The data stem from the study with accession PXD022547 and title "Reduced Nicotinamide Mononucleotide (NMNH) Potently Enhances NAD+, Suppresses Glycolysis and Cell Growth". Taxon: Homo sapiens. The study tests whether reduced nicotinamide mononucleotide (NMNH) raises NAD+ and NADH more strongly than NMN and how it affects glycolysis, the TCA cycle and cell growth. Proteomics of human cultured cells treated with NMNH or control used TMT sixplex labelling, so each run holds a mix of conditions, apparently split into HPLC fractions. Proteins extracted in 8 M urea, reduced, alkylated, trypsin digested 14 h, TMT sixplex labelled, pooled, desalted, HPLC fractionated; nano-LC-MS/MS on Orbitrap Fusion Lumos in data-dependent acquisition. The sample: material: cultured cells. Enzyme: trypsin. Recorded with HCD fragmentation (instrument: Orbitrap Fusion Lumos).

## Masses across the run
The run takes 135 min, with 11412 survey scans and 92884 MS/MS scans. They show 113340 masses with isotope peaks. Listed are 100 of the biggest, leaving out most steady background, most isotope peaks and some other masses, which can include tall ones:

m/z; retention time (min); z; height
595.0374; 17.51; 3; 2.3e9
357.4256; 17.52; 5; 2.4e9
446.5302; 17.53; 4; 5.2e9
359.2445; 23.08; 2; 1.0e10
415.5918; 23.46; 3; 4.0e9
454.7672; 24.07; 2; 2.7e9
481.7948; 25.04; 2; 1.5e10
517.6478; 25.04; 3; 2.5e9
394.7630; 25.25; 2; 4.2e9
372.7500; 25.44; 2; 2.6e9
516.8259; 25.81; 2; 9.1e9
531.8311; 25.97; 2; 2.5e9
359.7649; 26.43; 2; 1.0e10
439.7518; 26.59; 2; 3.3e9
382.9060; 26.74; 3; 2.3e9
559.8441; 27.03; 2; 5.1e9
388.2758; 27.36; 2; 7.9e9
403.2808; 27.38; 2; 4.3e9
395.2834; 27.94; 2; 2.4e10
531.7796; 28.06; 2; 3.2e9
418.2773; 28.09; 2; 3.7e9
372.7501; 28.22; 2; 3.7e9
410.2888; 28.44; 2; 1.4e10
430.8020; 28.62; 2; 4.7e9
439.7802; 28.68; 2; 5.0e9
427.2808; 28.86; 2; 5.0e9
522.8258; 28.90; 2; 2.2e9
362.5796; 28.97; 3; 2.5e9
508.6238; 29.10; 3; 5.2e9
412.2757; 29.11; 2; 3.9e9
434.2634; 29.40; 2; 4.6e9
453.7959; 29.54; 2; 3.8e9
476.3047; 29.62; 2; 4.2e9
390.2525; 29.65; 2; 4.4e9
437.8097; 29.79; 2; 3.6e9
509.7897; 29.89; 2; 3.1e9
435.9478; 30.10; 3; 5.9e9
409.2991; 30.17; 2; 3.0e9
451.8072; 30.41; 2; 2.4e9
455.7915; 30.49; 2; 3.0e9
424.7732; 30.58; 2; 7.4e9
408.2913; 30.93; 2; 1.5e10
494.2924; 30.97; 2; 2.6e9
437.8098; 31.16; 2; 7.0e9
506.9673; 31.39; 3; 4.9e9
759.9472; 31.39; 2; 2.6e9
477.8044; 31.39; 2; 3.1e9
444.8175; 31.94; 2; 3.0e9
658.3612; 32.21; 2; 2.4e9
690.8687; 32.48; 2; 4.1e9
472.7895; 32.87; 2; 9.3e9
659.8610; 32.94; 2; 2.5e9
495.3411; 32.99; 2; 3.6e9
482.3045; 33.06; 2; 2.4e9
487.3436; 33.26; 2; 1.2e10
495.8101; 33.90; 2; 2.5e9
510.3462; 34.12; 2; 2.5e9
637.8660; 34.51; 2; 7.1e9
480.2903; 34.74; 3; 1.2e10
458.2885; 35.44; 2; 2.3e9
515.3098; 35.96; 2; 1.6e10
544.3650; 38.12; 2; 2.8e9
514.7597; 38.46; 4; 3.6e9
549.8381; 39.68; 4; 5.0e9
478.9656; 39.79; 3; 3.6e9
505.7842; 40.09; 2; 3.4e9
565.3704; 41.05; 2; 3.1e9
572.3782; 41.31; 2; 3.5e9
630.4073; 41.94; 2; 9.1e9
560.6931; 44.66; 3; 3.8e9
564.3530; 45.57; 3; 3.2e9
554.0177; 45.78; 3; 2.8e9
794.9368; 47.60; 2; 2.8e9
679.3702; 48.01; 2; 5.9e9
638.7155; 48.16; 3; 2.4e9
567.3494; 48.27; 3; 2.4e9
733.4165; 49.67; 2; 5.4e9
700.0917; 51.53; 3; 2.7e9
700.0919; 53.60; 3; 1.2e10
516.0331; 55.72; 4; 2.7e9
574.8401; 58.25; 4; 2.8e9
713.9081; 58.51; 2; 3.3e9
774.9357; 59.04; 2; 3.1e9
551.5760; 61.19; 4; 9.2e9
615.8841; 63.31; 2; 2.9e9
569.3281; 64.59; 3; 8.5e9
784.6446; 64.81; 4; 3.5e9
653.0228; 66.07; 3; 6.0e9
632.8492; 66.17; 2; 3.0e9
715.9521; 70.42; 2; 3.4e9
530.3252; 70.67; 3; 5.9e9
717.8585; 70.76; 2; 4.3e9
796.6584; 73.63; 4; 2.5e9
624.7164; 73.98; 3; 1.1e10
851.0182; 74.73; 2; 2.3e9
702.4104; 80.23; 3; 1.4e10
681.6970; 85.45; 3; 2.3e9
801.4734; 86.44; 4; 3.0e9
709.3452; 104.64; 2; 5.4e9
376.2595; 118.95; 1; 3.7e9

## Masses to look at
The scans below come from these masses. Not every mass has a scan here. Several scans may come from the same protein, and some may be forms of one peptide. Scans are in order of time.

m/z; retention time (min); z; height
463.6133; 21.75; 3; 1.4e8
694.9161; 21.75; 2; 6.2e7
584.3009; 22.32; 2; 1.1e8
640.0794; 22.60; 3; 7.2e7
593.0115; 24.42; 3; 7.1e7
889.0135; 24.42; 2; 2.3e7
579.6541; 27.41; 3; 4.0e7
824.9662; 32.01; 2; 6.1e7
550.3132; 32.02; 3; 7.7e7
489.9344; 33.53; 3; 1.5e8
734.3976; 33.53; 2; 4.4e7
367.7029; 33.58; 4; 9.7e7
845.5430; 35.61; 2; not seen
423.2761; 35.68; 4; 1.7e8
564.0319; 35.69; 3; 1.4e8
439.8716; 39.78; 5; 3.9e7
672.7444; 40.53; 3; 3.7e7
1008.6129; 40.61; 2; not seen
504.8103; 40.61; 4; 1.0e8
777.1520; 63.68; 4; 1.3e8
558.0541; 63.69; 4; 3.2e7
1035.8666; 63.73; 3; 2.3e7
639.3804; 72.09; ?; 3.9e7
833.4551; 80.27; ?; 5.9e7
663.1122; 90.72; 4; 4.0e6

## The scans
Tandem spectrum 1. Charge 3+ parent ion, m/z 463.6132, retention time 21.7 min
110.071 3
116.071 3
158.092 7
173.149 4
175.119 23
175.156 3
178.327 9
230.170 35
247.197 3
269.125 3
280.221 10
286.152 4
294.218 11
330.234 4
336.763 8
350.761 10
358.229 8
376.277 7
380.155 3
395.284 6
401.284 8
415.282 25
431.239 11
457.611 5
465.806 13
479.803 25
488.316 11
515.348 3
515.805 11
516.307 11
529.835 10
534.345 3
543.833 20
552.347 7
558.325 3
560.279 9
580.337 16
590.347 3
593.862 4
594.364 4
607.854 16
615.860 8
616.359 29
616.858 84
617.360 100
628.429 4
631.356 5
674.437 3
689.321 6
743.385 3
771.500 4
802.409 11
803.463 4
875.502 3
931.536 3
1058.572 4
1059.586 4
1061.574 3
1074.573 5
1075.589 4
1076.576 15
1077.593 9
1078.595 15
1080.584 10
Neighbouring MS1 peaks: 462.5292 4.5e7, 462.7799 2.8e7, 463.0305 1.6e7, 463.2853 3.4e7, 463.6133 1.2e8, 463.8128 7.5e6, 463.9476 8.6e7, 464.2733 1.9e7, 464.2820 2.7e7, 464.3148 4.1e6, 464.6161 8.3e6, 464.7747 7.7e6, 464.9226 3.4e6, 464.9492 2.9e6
Best candidate: [TMT6plex]-K[TMT6plex]LEEQQR
Confidence: 0.99
Source protein: Nucleobindin-1 (NUCB1, Q02818) (or a close relative)
Ions assigned:
y1-17 158.09
y1 175.12
cleaved tag 230.17
y2-17 286.15
b1^2 294.22
b2^2 350.76
b3^2 415.28
y3 431.24
prec-18^3 457.61
b4^2 479.80
b5^2 543.83
y4 560.28
y5 689.32
y6 802.41

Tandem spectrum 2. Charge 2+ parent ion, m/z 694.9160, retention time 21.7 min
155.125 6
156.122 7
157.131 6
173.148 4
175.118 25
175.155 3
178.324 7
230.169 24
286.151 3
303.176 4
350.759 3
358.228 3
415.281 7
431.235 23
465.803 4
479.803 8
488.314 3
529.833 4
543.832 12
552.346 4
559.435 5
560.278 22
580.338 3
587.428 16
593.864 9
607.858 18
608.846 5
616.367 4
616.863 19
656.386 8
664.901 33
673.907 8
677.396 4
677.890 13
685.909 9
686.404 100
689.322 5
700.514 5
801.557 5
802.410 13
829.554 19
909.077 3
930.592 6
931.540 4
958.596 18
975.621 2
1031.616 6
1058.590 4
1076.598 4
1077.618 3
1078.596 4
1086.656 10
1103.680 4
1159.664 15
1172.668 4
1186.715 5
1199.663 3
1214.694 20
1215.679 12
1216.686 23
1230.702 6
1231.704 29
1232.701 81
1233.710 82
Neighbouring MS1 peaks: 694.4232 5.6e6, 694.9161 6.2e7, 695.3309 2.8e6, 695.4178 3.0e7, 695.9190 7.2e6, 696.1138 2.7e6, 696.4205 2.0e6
The same neutral mass as scan 1, at another charge and at about the same time. Recurring here: that scan's b4^2, b5^2, y1, y3, y4, y5 and y6.
Best candidate: [TMT6plex]-K[TMT6plex]LEEQQR
Confidence: 0.99
Source protein: Nucleobindin-1 (NUCB1, Q02818) (or a close relative)
Ions assigned:
y1 175.12
cleaved tag 230.17
y2-17 286.15
y2 303.18
y3 431.24
b4^2 479.80
b5^2 543.83
a1 559.44
y4 560.28
b1 587.43
b6^2 607.86
prec-18^2 685.91
prec-17^2 686.40
y5 689.32
b2 700.51
a3 801.56
y6 802.41
b3 829.55
b4 958.60
b5 1086.66

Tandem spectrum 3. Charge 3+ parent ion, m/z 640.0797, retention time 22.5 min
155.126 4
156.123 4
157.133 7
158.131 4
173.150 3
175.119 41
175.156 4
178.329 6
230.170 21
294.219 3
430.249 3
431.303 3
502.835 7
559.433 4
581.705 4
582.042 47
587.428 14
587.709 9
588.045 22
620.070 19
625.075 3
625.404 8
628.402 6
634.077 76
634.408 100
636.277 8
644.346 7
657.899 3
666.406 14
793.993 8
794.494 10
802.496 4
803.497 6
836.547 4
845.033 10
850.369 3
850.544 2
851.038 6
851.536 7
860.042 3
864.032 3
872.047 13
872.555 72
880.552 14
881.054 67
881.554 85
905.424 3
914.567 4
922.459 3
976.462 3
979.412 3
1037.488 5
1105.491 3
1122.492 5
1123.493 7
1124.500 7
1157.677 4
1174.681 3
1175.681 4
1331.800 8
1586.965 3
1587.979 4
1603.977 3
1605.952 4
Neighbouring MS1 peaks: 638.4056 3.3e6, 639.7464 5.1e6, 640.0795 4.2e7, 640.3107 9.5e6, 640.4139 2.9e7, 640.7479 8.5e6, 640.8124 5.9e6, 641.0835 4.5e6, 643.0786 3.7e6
Best candidate: none found

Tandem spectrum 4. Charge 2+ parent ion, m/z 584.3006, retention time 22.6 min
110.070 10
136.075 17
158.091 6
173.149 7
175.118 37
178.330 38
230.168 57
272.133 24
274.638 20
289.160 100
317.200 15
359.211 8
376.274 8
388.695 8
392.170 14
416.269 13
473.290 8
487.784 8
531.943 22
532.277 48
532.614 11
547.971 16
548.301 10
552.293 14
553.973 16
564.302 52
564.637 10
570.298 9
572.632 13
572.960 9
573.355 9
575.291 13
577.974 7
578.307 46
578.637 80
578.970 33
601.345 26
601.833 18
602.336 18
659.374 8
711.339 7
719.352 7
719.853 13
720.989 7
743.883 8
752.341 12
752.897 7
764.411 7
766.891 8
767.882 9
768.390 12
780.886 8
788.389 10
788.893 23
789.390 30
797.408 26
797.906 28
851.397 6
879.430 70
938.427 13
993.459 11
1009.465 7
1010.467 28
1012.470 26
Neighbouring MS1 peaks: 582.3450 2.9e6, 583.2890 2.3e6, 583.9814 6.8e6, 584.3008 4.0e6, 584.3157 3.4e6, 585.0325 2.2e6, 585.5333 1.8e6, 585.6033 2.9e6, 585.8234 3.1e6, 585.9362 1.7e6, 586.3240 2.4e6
Best candidate: [TMT6plex]-SVGQYDNR
Confidence: 0.99
Source protein: cAMP-dependent protein kinase type II-alpha regulatory subunit (PRKAR2A, P13861)
Ions assigned:
immonium Y 136.08
y1-17 158.09
y1 175.12
cleaved tag 230.17
y2-17 272.13
y2 289.16
b1 317.20
b2 416.27
b3 473.29
a4 573.36
prec-18^2 575.29
b4 601.35
b5 764.41
y7 851.40
b6 879.43

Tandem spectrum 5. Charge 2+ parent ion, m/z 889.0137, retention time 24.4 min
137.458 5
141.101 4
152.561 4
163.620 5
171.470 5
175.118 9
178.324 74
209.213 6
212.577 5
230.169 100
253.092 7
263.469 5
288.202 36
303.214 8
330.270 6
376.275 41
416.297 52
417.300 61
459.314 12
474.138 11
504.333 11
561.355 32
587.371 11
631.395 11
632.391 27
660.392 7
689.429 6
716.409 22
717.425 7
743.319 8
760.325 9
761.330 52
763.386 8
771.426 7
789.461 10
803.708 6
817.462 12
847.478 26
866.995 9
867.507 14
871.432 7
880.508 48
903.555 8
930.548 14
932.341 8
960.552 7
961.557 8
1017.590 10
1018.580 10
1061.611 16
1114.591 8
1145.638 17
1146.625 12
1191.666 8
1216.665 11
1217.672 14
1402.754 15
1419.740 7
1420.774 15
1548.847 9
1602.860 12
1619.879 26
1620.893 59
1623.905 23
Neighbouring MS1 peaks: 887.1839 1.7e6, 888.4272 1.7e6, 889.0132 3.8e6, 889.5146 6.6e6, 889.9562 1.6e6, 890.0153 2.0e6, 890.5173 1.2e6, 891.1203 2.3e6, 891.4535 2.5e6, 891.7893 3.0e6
Best candidate: K[TMT6plex]TQETLSQAGQK[TMT6plex]
Confidence: 0.95
Other candidates: [TMT6plex]-KTQETLSQAGQK[TMT6plex] (confidence 0.05)
The site of the modification is ambiguous.
Source protein: Tumor protein D54 (TPD52L2, O43399)
Ions assigned for the leading candidate:
cleaved tag 230.17
a1 330.27
y1 376.28
b2 459.31
y2 504.33
y3 561.36
b3 587.37
y4 632.39
b4 716.41
a5 789.46
b5 817.46
y6 847.48
prec-17^2 880.51
b6 930.55
y7 960.55
y7 isotope 961.56
b7 1017.59
y8 1061.61
b8 1145.64
b9 1216.67
b9 isotope 1217.67
y11-17 1402.75
y11 1419.74

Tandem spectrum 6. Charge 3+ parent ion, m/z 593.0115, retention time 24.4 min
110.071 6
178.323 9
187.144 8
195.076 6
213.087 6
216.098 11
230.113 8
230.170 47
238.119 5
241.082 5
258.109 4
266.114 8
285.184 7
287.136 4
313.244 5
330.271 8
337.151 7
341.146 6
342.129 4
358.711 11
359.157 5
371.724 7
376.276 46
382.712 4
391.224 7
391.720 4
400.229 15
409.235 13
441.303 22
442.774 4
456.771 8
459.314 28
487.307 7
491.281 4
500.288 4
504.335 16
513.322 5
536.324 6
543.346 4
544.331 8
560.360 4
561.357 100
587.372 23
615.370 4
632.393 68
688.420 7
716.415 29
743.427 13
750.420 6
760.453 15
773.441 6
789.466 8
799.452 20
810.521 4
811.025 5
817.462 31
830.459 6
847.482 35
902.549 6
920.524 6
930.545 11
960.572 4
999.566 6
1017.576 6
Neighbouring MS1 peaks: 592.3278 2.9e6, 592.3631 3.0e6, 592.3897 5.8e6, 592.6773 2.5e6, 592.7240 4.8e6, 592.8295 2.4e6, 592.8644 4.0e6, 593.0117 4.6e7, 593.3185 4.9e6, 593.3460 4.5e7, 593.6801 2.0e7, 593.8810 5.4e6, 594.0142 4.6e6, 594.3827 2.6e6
Same neutral mass as scan 5, in a different charge state and at about the same time. The peaks in common include that scan's b6, b7, y1, y2, y3, y4, y6 and y7.
Best candidate: K[TMT6plex]TQETLSQAGQK[TMT6plex]
Confidence: 0.70
Other candidates: [TMT6plex]-KTQETLSQAGQK[TMT6plex] (confidence 0.30)
The site of the modification is ambiguous.
Source protein: Tumor protein D54 (TPD52L2, O43399)
Ions assigned for the leading candidate:
int(SQ) 216.10
int(TQ) 230.11
cleaved tag 230.17
int(QE) 258.11
b3-18^2 285.18
int(SQA) 287.14
a1 330.27
int(TQE-18) 341.15
b4^2 358.71
int(TQE) 359.16
y1 376.28
b5-18^2 400.23
b5^2 409.24
b2-18 441.30
b6-18^2 456.77
b2 459.31
y2-17 487.31
b7-18^2 500.29
y2 504.34
y3-18 543.35
y3-17 544.33
y3 561.36
b3 587.37
y4-17 615.37
y4 632.39
a4 688.42
b4 716.42
y5-17 743.43
y5 760.45
a5 789.47
b5-18 799.45
b5 817.46
y6-17 830.46
y6 847.48
a6 902.55
b6 930.55
y7 960.57
b7-18 999.57
b7 1017.58

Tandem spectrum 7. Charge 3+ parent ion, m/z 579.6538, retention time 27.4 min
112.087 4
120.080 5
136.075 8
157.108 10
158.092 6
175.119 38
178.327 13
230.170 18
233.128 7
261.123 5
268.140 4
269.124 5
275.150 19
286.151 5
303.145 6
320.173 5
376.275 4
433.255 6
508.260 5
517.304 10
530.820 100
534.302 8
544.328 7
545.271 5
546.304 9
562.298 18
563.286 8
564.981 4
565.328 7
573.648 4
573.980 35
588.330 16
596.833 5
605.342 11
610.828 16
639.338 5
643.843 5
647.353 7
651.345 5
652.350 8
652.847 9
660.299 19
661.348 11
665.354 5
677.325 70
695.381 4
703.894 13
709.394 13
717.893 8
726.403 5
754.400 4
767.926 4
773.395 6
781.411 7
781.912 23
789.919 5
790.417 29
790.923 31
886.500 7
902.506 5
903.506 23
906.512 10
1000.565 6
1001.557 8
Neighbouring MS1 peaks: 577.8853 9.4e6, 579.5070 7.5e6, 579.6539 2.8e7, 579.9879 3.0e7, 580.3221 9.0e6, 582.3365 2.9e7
Best candidate: RYLESLGEEQRK[TMT6plex]
Confidence: 0.65
Other candidates: other (confidence 0.35)
Source protein: Nucleobindin-1 (NUCB1, Q02818), if the peptide is right
Ions assigned:
immonium R-17 112.09
immonium Y 136.08
cleaved tag 230.17
b2-17 303.15
b2 320.17
y1 376.28
b3 433.26
a4 534.30
b4-17 545.27
b4 562.30
prec-18^3 573.65
prec-17^3 573.98
y8^2 588.33
y9-18^2 643.84
y9^2 652.85
y10^2 709.39
y11-18^2 781.91
y11^2 790.92

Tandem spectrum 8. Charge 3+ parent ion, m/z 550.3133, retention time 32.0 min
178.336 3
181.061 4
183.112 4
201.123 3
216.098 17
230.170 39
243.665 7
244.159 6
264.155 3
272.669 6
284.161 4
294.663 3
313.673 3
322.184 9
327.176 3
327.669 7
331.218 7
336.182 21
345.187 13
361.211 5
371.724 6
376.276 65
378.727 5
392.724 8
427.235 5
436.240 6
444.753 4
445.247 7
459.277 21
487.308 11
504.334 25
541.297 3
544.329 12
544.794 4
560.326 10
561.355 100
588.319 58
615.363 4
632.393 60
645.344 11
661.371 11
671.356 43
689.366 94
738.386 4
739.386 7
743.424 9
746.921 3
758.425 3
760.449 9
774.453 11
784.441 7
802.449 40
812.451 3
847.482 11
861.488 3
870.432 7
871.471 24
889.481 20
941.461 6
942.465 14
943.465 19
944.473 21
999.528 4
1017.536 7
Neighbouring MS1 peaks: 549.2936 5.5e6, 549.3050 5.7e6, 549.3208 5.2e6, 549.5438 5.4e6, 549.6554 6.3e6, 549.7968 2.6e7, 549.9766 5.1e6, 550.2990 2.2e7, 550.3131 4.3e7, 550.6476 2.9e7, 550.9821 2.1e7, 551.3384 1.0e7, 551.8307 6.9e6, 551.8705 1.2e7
Compared with scan 5, this peptide measures about 128.09 Da lighter. The peaks in common include that scan's y1, y2, y3, y4 and y6. Moved by the same mass: scan 5's b2 to 331.22 (b1 here), b3 to 459.28 (b2 here), b4 to 588.32 (b3 here), b5 to 689.37 (b4 here), b6 to 802.45 (b5 here).
Best candidate: [TMT6plex]-TQETLSQAGQK[TMT6plex]
Confidence: 0.99
Source protein: Tumor protein D54 (TPD52L2, O43399)
Ions assigned:
int(LS-18) 183.11
int(LS) 201.12
int(SQ) 216.10
cleaved tag 230.17
y2-17^2 244.16
y3-17^2 272.67
b1 331.22
y1 376.28
b2 459.28
y2-17 487.31
y2 504.33
y3-17 544.33
a3 560.33
y3 561.36
b3 588.32
y4-17 615.36
y4 632.39
a4 661.37
b4-18 671.36
b4 689.37
y5-17 743.42
y5 760.45
a5 774.45
b5-18 784.44
b5 802.45
y6 847.48
a6 861.49
b6-18 871.47
b6 889.48
b7-18 999.53
b7 1017.54

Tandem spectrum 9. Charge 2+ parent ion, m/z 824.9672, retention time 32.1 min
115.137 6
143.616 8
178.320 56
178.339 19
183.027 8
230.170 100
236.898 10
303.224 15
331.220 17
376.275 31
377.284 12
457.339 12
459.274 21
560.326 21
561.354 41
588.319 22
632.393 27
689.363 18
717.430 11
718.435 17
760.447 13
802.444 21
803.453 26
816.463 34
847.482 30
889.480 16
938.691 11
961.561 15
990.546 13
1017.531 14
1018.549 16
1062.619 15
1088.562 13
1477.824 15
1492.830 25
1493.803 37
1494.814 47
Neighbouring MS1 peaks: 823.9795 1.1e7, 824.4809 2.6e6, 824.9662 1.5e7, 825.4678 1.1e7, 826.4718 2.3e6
Same neutral mass as scan 8, at another charge and at about the same time. Recurring here: scan 8's b5, b6, b7, y1, y3, y4, y5 and y6.
Best candidate: [TMT6plex]-TQETLSQAGQK[TMT6plex]
Confidence: 0.99
Source protein: Tumor protein D54 (TPD52L2, O43399)
Ions assigned:
cleaved tag 230.17
a1 303.22
b1 331.22
y1 376.28
b2 459.27
a3 560.33
y3 561.35
b3 588.32
y4 632.39
b4 689.36
y5 760.45
b5 802.44
prec-17^2 816.46
y6 847.48
b6 889.48
b7 1017.53
b8 1088.56

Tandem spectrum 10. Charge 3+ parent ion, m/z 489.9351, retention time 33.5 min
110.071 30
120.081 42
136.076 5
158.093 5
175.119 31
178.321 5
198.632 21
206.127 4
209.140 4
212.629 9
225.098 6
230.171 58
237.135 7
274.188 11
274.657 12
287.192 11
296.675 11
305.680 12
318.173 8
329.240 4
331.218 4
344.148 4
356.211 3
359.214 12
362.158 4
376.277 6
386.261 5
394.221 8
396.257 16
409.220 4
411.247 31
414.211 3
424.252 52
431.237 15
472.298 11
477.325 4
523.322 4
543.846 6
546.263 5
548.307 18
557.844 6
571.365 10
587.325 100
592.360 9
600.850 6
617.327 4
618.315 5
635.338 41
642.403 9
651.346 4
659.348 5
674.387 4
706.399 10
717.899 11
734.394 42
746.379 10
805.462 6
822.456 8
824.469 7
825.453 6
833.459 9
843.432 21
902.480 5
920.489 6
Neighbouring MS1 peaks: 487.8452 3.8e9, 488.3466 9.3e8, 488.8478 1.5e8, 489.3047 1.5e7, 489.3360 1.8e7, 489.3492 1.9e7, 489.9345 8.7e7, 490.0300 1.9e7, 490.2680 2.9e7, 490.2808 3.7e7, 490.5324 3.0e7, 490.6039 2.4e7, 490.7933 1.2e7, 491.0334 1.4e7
Best candidate: [TMT6plex]-ELDFVSHHVR
Confidence: 0.99
Source protein: Nucleobindin-1 (NUCB1, Q02818)
Ions assigned:
immonium H 110.07
immonium F 120.08
y1-17 158.09
y1 175.12
y3^2 206.13
int(HV-28) 209.14
int(SH) 225.10
cleaved tag 230.17
int(HV) 237.14
y2 274.19
y4^2 274.66
y5^2 318.17
a1 331.22
int(SHH-18) 344.15
b1 359.21
int(SHH) 362.16
y3-17 394.22
y3 411.25
b2 472.30
y4 548.31
b3 587.33
y5-18 617.33
y5-17 618.32
y5 635.34
a4 706.40
b4 734.39
a5 805.46
b5 833.46
b6-18 902.48
b6 920.49

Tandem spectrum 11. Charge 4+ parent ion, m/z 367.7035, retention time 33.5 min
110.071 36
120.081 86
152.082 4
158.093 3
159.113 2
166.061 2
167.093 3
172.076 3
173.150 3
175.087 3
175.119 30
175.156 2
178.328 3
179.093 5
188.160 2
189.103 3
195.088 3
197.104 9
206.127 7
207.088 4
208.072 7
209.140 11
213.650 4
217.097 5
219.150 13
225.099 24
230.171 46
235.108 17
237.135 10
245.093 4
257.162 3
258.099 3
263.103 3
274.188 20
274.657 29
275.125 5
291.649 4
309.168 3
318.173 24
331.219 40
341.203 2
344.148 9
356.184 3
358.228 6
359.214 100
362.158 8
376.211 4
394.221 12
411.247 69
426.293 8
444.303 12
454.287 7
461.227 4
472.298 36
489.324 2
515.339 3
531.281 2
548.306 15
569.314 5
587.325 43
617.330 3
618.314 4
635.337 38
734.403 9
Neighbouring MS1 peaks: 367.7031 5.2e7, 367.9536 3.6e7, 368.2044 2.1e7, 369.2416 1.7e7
The same neutral mass as scan 10, at another charge and at about the same time. The peaks in common include that scan's y1, y2, y3, y3^2, y4, y4^2, y5 and y5^2.
Best candidate: [TMT6plex]-ELDFVSHHVR
Confidence: 0.99
Source protein: Nucleobindin-1 (NUCB1, Q02818)
Ions assigned:
immonium H 110.07
immonium F 120.08
y1-17 158.09
y1 175.12
int(SH-28) 197.10
y3^2 206.13
int(SH-18) 207.09
int(HV-28) 209.14
int(SH) 225.10
cleaved tag 230.17
int(DF-28) 235.11
int(HV) 237.14
y2-17 257.16
int(DF) 263.10
y2 274.19
y4^2 274.66
int(HH) 275.13
y5-18^2 309.17
y5^2 318.17
a1 331.22
int(SHH-18) 344.15
b1 359.21
int(SHH) 362.16
y3-17 394.22
y3 411.25
a2 444.30
b2-18 454.29
int(VSHH) 461.23
b2 472.30
y4-17 531.28
y4 548.31
b3-18 569.31
b3 587.33
y5-18 617.33
y5-17 618.31
y5 635.34
prec^2 734.40

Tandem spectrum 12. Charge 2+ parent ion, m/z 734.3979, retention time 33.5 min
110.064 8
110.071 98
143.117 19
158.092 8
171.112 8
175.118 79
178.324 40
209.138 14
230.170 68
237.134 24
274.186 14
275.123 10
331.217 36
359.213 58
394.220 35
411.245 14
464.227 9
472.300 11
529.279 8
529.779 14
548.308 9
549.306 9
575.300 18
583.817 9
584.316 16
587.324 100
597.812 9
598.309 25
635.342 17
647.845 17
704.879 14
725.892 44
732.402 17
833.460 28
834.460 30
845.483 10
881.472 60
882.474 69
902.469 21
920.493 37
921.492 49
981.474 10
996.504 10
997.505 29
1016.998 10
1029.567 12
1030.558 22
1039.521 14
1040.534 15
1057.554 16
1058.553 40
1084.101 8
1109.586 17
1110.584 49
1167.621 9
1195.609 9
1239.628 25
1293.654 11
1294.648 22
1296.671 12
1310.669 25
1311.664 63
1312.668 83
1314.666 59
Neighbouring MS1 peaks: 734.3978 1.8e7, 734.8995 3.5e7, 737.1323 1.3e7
Same neutral mass as scan 10, at another charge and at about the same time. Shared peaks include that scan's b3, b5, b6, y1, y2, y3, y4 and y5.
Best candidate: [TMT6plex]-ELDFVSHHVR
Confidence: 0.99
Source protein: Nucleobindin-1 (NUCB1, Q02818)
Ions assigned:
immonium H 110.07
y1-17 158.09
y1 175.12
int(HV-28) 209.14
cleaved tag 230.17
int(HV) 237.13
y2 274.19
int(HH) 275.12
a1 331.22
b1 359.21
y3-17 394.22
y3 411.25
b2 472.30
b7^2 529.28
y4 548.31
b3 587.32
b8^2 597.81
y5 635.34
prec-17^2 725.89
b5 833.46
b5 isotope 834.46
y7 881.47
b6-18 902.47
b6 920.49
y8 996.50
b7 1057.55
y9 1109.59

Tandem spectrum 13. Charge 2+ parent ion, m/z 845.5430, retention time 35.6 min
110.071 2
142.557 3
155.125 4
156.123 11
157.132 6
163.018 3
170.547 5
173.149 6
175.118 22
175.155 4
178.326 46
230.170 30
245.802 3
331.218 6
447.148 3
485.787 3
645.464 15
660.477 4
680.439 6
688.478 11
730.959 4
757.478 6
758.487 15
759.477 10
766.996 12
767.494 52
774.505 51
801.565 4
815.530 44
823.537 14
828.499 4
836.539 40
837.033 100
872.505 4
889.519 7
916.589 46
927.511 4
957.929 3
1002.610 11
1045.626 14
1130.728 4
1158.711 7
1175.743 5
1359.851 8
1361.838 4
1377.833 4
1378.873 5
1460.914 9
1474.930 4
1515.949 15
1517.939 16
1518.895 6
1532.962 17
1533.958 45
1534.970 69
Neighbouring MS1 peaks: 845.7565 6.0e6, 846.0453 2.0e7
Best candidate: [TMT6plex]-TK[TMT6plex]LDELK[TMT6plex]R
Confidence: 0.99
Source protein: Nucleobindin-1 (NUCB1, Q02818) (or a close relative)
Ions assigned:
y1 175.12
cleaved tag 230.17
b1 331.22
y3 645.46
a2 660.48
y7^2 680.44
b2 688.48
y4-17 757.48
b7^2 758.49
y4 774.51
b3 801.57
prec-18^2 836.54
prec-17^2 837.03
y5-17 872.51
y5 889.52
b4 916.59
y6 1002.61
b5 1045.63
b6 1158.71
y7 1359.85
b7 1515.95

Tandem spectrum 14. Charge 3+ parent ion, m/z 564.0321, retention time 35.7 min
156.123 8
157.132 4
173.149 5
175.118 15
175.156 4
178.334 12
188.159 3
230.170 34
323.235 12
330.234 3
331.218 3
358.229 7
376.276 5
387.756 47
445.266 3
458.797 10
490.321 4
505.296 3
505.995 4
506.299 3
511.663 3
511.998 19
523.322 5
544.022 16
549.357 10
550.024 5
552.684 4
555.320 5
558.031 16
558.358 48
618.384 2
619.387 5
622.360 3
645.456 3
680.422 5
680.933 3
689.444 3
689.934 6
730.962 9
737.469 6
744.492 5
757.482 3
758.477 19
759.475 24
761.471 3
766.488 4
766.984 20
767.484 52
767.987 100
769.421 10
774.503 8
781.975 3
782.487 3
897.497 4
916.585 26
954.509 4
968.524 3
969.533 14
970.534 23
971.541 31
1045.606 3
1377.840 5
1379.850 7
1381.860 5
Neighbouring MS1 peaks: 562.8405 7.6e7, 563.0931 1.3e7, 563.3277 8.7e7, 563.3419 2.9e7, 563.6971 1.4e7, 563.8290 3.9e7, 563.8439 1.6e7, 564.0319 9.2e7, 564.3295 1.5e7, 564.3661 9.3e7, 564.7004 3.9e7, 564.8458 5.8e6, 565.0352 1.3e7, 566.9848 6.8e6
The same neutral mass as scan 13, at another charge and at about the same time. The peaks in common include that scan's b1, b4, b7^2, y1, y3 and y4.
Best candidate: [TMT6plex]-TK[TMT6plex]LDELK[TMT6plex]R
Confidence: 0.90
Source protein: Nucleobindin-1 (NUCB1, Q02818) (or a close relative)
Ions assigned:
y1 175.12
cleaved tag 230.17
y3^2 323.24
b1 331.22
y4^2 387.76
y5^2 445.27
b4^2 458.80
b5^2 523.32
prec-18^3 558.03
prec-17^3 558.36
y3 645.46
y4-17 757.48
b7^2 758.48
y4 774.50
b4 916.59

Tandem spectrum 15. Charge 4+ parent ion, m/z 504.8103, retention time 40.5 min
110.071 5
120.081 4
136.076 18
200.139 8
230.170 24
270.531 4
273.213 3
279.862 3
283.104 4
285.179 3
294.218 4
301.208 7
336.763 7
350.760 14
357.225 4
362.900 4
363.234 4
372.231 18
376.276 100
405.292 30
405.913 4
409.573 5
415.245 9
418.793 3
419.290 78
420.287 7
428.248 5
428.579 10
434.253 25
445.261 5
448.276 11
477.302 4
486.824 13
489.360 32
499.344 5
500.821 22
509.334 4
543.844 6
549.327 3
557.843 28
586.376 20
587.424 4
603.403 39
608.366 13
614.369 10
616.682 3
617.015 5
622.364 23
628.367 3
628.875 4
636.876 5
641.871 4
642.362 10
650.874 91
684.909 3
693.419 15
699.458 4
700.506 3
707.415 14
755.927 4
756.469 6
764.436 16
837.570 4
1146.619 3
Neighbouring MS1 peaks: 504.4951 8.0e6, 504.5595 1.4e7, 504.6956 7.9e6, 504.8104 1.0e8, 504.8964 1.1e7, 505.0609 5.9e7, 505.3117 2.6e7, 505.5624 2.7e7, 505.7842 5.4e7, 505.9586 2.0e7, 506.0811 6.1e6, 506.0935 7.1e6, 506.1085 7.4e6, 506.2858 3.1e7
Best candidate: [TMT6plex]-K[TMT6plex]LHYNEGLNIK[TMT6plex]
Confidence: 0.99
Source protein: Protein phosphatase inhibitor 2 family member B (PPP1R2B, Q6NXS1) (or a close relative)
Ions assigned:
immonium H 110.07
immonium Y 136.08
cleaved tag 230.17
b3^3 279.86
b1^2 294.22
b2^2 350.76
b5^3 372.23
y1 376.28
b6^3 415.25
b3^2 419.29
b7^3 434.25
y2 489.36
b4^2 500.82
b5-17^2 549.33
b5^2 557.84
y3-17 586.38
b1 587.42
y3 603.40
b6^2 622.36
b7-18^2 641.87
b7-17^2 642.36
b7^2 650.87
y4-17 699.46
b2 700.51
b8^2 707.42
b9-17^2 755.93
b9^2 764.44
b3 837.57

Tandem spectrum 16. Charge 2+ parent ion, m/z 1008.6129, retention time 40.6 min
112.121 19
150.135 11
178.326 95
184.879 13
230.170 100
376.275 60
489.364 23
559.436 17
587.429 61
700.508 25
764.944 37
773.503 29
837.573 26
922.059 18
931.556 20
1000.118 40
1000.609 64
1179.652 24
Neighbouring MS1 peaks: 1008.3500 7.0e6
Same neutral mass as scan 15, at another charge and at about the same time. Shared peaks include that scan's b1, b2, b3, y1 and y2.
Best candidate: [TMT6plex]-K[TMT6plex]LHYNEGLNIK[TMT6plex]
Confidence: 0.99
Source protein: Protein phosphatase inhibitor 2 family member B (PPP1R2B, Q6NXS1) (or a close relative)
Ions assigned:
cleaved tag 230.17
y1 376.28
y2 489.36
a1 559.44
b1 587.43
b2 700.51
y5 773.50
b3 837.57
prec-17^2 1000.12
y8 1179.65

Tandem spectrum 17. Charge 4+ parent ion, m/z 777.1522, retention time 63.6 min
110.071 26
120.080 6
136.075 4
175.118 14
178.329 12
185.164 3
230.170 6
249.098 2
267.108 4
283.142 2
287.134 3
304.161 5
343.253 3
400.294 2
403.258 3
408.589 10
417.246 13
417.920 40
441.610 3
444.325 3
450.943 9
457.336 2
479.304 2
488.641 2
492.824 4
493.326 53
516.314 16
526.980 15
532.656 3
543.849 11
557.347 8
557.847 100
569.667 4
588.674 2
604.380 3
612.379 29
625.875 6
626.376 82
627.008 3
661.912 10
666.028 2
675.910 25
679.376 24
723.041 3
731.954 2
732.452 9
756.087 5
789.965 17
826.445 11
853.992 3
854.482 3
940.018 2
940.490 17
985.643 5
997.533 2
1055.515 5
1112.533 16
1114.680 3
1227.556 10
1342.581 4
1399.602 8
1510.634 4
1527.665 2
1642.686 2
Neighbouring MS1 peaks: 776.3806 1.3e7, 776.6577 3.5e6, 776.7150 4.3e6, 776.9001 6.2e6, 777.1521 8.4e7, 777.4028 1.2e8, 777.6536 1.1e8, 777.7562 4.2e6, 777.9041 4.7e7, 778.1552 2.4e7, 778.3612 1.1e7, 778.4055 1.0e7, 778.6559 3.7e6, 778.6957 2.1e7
Best candidate: [TMT6plex]-IVK[TMT6plex]ADEHVIDQGDDGDNFYVIER
Confidence: 0.99
Source protein: cAMP-dependent protein kinase type II-alpha regulatory subunit (PRKAR2A, P13861)
Ions assigned:
immonium H 110.07
immonium F 120.08
immonium Y 136.08
y1 175.12
cleaved tag 230.17
int(EH-18) 249.10
int(EH) 267.11
y2-17 287.13
y2 304.16
b1 343.25
b3^2 400.29
y3 417.25
b7^3 417.92
b8^3 450.94
int(VK[TMT6plex]) 457.34
b9^3 488.64
b5^2 493.33
y4 516.31
b10^3 526.98
b6^2 557.85
b11^3 569.67
b12^3 588.67
b7^2 626.38
b8^2 675.91
y5 679.38
b9^2 732.45
b10^2 789.97
y6 826.45
b11^2 853.99
b13^2 940.02
y7 940.49
b5 985.64
b14^2 997.53
y8 1055.52
y9 1112.53
b6 1114.68
y10 1227.56
y11 1342.58
y12 1399.60
y13-17 1510.63
y13 1527.67
y14 1642.69

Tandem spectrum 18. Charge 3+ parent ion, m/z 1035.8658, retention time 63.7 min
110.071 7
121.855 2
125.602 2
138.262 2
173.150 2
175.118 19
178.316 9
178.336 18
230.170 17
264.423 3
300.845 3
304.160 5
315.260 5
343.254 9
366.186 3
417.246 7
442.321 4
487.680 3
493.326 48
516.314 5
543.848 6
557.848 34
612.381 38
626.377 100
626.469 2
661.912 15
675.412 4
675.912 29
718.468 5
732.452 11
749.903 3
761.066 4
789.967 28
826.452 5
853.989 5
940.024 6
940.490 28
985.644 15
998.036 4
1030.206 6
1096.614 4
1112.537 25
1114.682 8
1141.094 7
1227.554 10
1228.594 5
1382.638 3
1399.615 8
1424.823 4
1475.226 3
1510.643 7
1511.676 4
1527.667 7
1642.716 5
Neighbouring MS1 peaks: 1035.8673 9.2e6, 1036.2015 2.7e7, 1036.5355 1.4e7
The same neutral mass as scan 17, at another charge and at about the same time. The peaks in common include that scan's y4, y6, y7, y9, y10, y12, y13 and y14.
Best candidate: [TMT6plex]-IVK[TMT6plex]ADEHVIDQGDDGDNFYVIER
Confidence: 0.99
Source protein: cAMP-dependent protein kinase type II-alpha regulatory subunit (PRKAR2A, P13861)
Ions assigned:
immonium H 110.07
y1 175.12
cleaved tag 230.17
y2 304.16
a1 315.26
b1 343.25
y3 417.25
b2 442.32
b5^2 493.33
y4 516.31
b6^2 557.85
b7^2 626.38
b8^2 675.91
b9^2 732.45
b10^2 789.97
y6 826.45
b11^2 853.99
b13^2 940.02
y7 940.49
b5 985.64
prec-17^3 1030.21
y9 1112.54
b6 1114.68
y10 1227.55
y12 1399.62
y13-17 1510.64
y13 1527.67
y14 1642.72

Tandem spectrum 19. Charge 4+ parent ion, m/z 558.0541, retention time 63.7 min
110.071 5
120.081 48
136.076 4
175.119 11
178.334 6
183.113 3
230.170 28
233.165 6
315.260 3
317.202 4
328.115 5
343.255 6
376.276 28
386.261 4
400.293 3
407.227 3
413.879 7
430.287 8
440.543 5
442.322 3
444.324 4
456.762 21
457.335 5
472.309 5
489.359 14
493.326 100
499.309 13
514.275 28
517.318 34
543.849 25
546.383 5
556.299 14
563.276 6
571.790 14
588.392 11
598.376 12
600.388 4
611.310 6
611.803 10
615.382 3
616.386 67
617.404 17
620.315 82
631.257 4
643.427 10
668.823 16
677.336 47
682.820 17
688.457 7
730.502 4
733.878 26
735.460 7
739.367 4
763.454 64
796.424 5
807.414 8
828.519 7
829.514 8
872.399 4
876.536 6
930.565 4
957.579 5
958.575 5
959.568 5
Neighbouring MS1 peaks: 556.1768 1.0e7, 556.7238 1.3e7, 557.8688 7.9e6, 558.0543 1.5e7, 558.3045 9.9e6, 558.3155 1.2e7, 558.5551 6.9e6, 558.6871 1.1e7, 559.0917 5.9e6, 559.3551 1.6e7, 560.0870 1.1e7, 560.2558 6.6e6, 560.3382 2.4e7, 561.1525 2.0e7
Best candidate: [TMT6plex]-SISVFINPDDVTRPHFR
Confidence: 0.99
Source protein: Nucleotidyltransferase MB21D2 (MB21D2, Q8IYB1)
Ions assigned:
immonium H 110.07
immonium F 120.08
y1 175.12
cleaved tag 230.17
b1 317.20
int(PDD) 328.12
y6^2 407.23
y10^3 413.88
b2 430.29
y7^2 456.76
b3-18 499.31
y8^2 514.28
b3 517.32
y4 556.30
y9-17^2 563.28
y9^2 571.79
a4 588.39
b4-18 598.38
y10-18^2 611.31
y10-17^2 611.80
b4 616.39
y10^2 620.32
y11-17^2 668.82
y11^2 677.34
y12^2 733.88
a5 735.46
b5 763.45
y6-17 796.42
y13^2 807.41
b6 876.54

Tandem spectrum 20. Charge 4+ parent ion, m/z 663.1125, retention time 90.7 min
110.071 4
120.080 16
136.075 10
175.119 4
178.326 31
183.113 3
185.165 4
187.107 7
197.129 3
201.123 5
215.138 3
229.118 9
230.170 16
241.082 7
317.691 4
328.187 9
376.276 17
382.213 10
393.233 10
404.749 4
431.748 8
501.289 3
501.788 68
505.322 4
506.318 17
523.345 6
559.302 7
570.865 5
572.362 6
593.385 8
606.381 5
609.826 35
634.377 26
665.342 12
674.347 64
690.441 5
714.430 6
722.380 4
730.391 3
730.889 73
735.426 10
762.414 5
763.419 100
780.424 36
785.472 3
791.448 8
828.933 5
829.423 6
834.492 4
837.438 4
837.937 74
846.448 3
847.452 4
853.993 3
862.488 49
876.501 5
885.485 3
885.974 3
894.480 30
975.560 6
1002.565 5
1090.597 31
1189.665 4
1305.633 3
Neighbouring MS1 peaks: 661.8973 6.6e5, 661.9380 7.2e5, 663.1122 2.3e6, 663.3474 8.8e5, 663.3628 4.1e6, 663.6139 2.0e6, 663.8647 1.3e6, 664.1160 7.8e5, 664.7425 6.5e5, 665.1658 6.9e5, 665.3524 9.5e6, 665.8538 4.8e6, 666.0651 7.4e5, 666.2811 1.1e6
Best candidate: [TMT6plex]-YLQEVIDVLETDGHFREK[TMT6plex]
Confidence: 0.99
Source protein: Nucleobindin-1 (NUCB1, Q02818)
Ions assigned:
immonium H 110.07
immonium F 120.08
immonium Y 136.08
int(EV-28) 201.12
int(EV) 229.12
cleaved tag 230.17
int(VID) 328.19
y1 376.28
b1 393.23
y4^2 404.75
y6^2 501.79
y2 505.32
b2 506.32
y7^2 559.30
a3 606.38
y8^2 609.83
b3 634.38
y9-18^2 665.34
y9^2 674.35
y10-17^2 722.38
y10^2 730.89
a4 735.43
b4 763.42
y11^2 780.42
y12-18^2 828.93
y12-17^2 829.42
a5 834.49
y12^2 837.94
b5 862.49
y13-17^2 885.97
y13^2 894.48
y6 1002.57
b7 1090.60
b8 1189.67

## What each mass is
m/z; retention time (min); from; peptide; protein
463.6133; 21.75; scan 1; [TMT6plex]-K[TMT6plex]LEEQQR; NUCB1 (or a close relative)
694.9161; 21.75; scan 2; [TMT6plex]-K[TMT6plex]LEEQQR; NUCB1 (or a close relative)
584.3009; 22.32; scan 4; [TMT6plex]-SVGQYDNR; PRKAR2A
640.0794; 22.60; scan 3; not assigned; -
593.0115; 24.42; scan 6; K[TMT6plex]TQETLSQAGQK[TMT6plex] (site uncertain); TPD52L2
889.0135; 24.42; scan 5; K[TMT6plex]TQETLSQAGQK[TMT6plex] (site uncertain); TPD52L2
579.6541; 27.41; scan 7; RYLESLGEEQRK[TMT6plex] (uncertain); NUCB1, if the peptide is right
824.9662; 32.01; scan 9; [TMT6plex]-TQETLSQAGQK[TMT6plex]; TPD52L2
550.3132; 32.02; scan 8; [TMT6plex]-TQETLSQAGQK[TMT6plex]; TPD52L2
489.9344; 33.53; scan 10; [TMT6plex]-ELDFVSHHVR; NUCB1
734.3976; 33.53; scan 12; [TMT6plex]-ELDFVSHHVR; NUCB1
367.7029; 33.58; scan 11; [TMT6plex]-ELDFVSHHVR; NUCB1
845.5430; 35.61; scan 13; [TMT6plex]-TK[TMT6plex]LDELK[TMT6plex]R; NUCB1 (or a close relative)
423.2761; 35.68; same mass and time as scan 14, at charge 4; [TMT6plex]-TK[TMT6plex]LDELK[TMT6plex]R; NUCB1 (or a close relative)
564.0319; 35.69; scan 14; [TMT6plex]-TK[TMT6plex]LDELK[TMT6plex]R; NUCB1 (or a close relative)
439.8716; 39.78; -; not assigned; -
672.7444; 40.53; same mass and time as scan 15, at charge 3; [TMT6plex]-K[TMT6plex]LHYNEGLNIK[TMT6plex]; PPP1R2B (or a close relative)
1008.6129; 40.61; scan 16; [TMT6plex]-K[TMT6plex]LHYNEGLNIK[TMT6plex]; PPP1R2B (or a close relative)
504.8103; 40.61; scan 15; [TMT6plex]-K[TMT6plex]LHYNEGLNIK[TMT6plex]; PPP1R2B (or a close relative)
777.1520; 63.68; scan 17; [TMT6plex]-IVK[TMT6plex]ADEHVIDQGDDGDNFYVIER; PRKAR2A
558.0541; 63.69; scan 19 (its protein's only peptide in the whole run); [TMT6plex]-SISVFINPDDVTRPHFR; MB21D2 (rests on one peptide)
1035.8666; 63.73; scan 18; [TMT6plex]-IVK[TMT6plex]ADEHVIDQGDDGDNFYVIER; PRKAR2A
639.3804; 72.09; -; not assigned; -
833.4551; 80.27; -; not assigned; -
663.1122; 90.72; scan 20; [TMT6plex]-YLQEVIDVLETDGHFREK[TMT6plex]; NUCB1

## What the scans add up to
- Scans 1, 2, 10, 11, 12, 13, 14 and 20: 4 peptides of Nucleobindin-1 (NUCB1, Q02818). These scans cover residues 54-71, 88-105 and 205-211 of its 461 residues. 2 of the peptides could also come from a close relative. Scan 7 may belong here too.
- Scans 4, 17 and 18: 2 peptides of cAMP-dependent protein kinase type II-alpha regulatory subunit (PRKAR2A, P13861). These scans cover residues 159-181 and 196-203 of its 404 residues.
- Scans 5, 6, 8 and 9: 2 peptides of Tumor protein D54 (TPD52L2, O43399). These scans cover residues 128-139 of its 206 residues.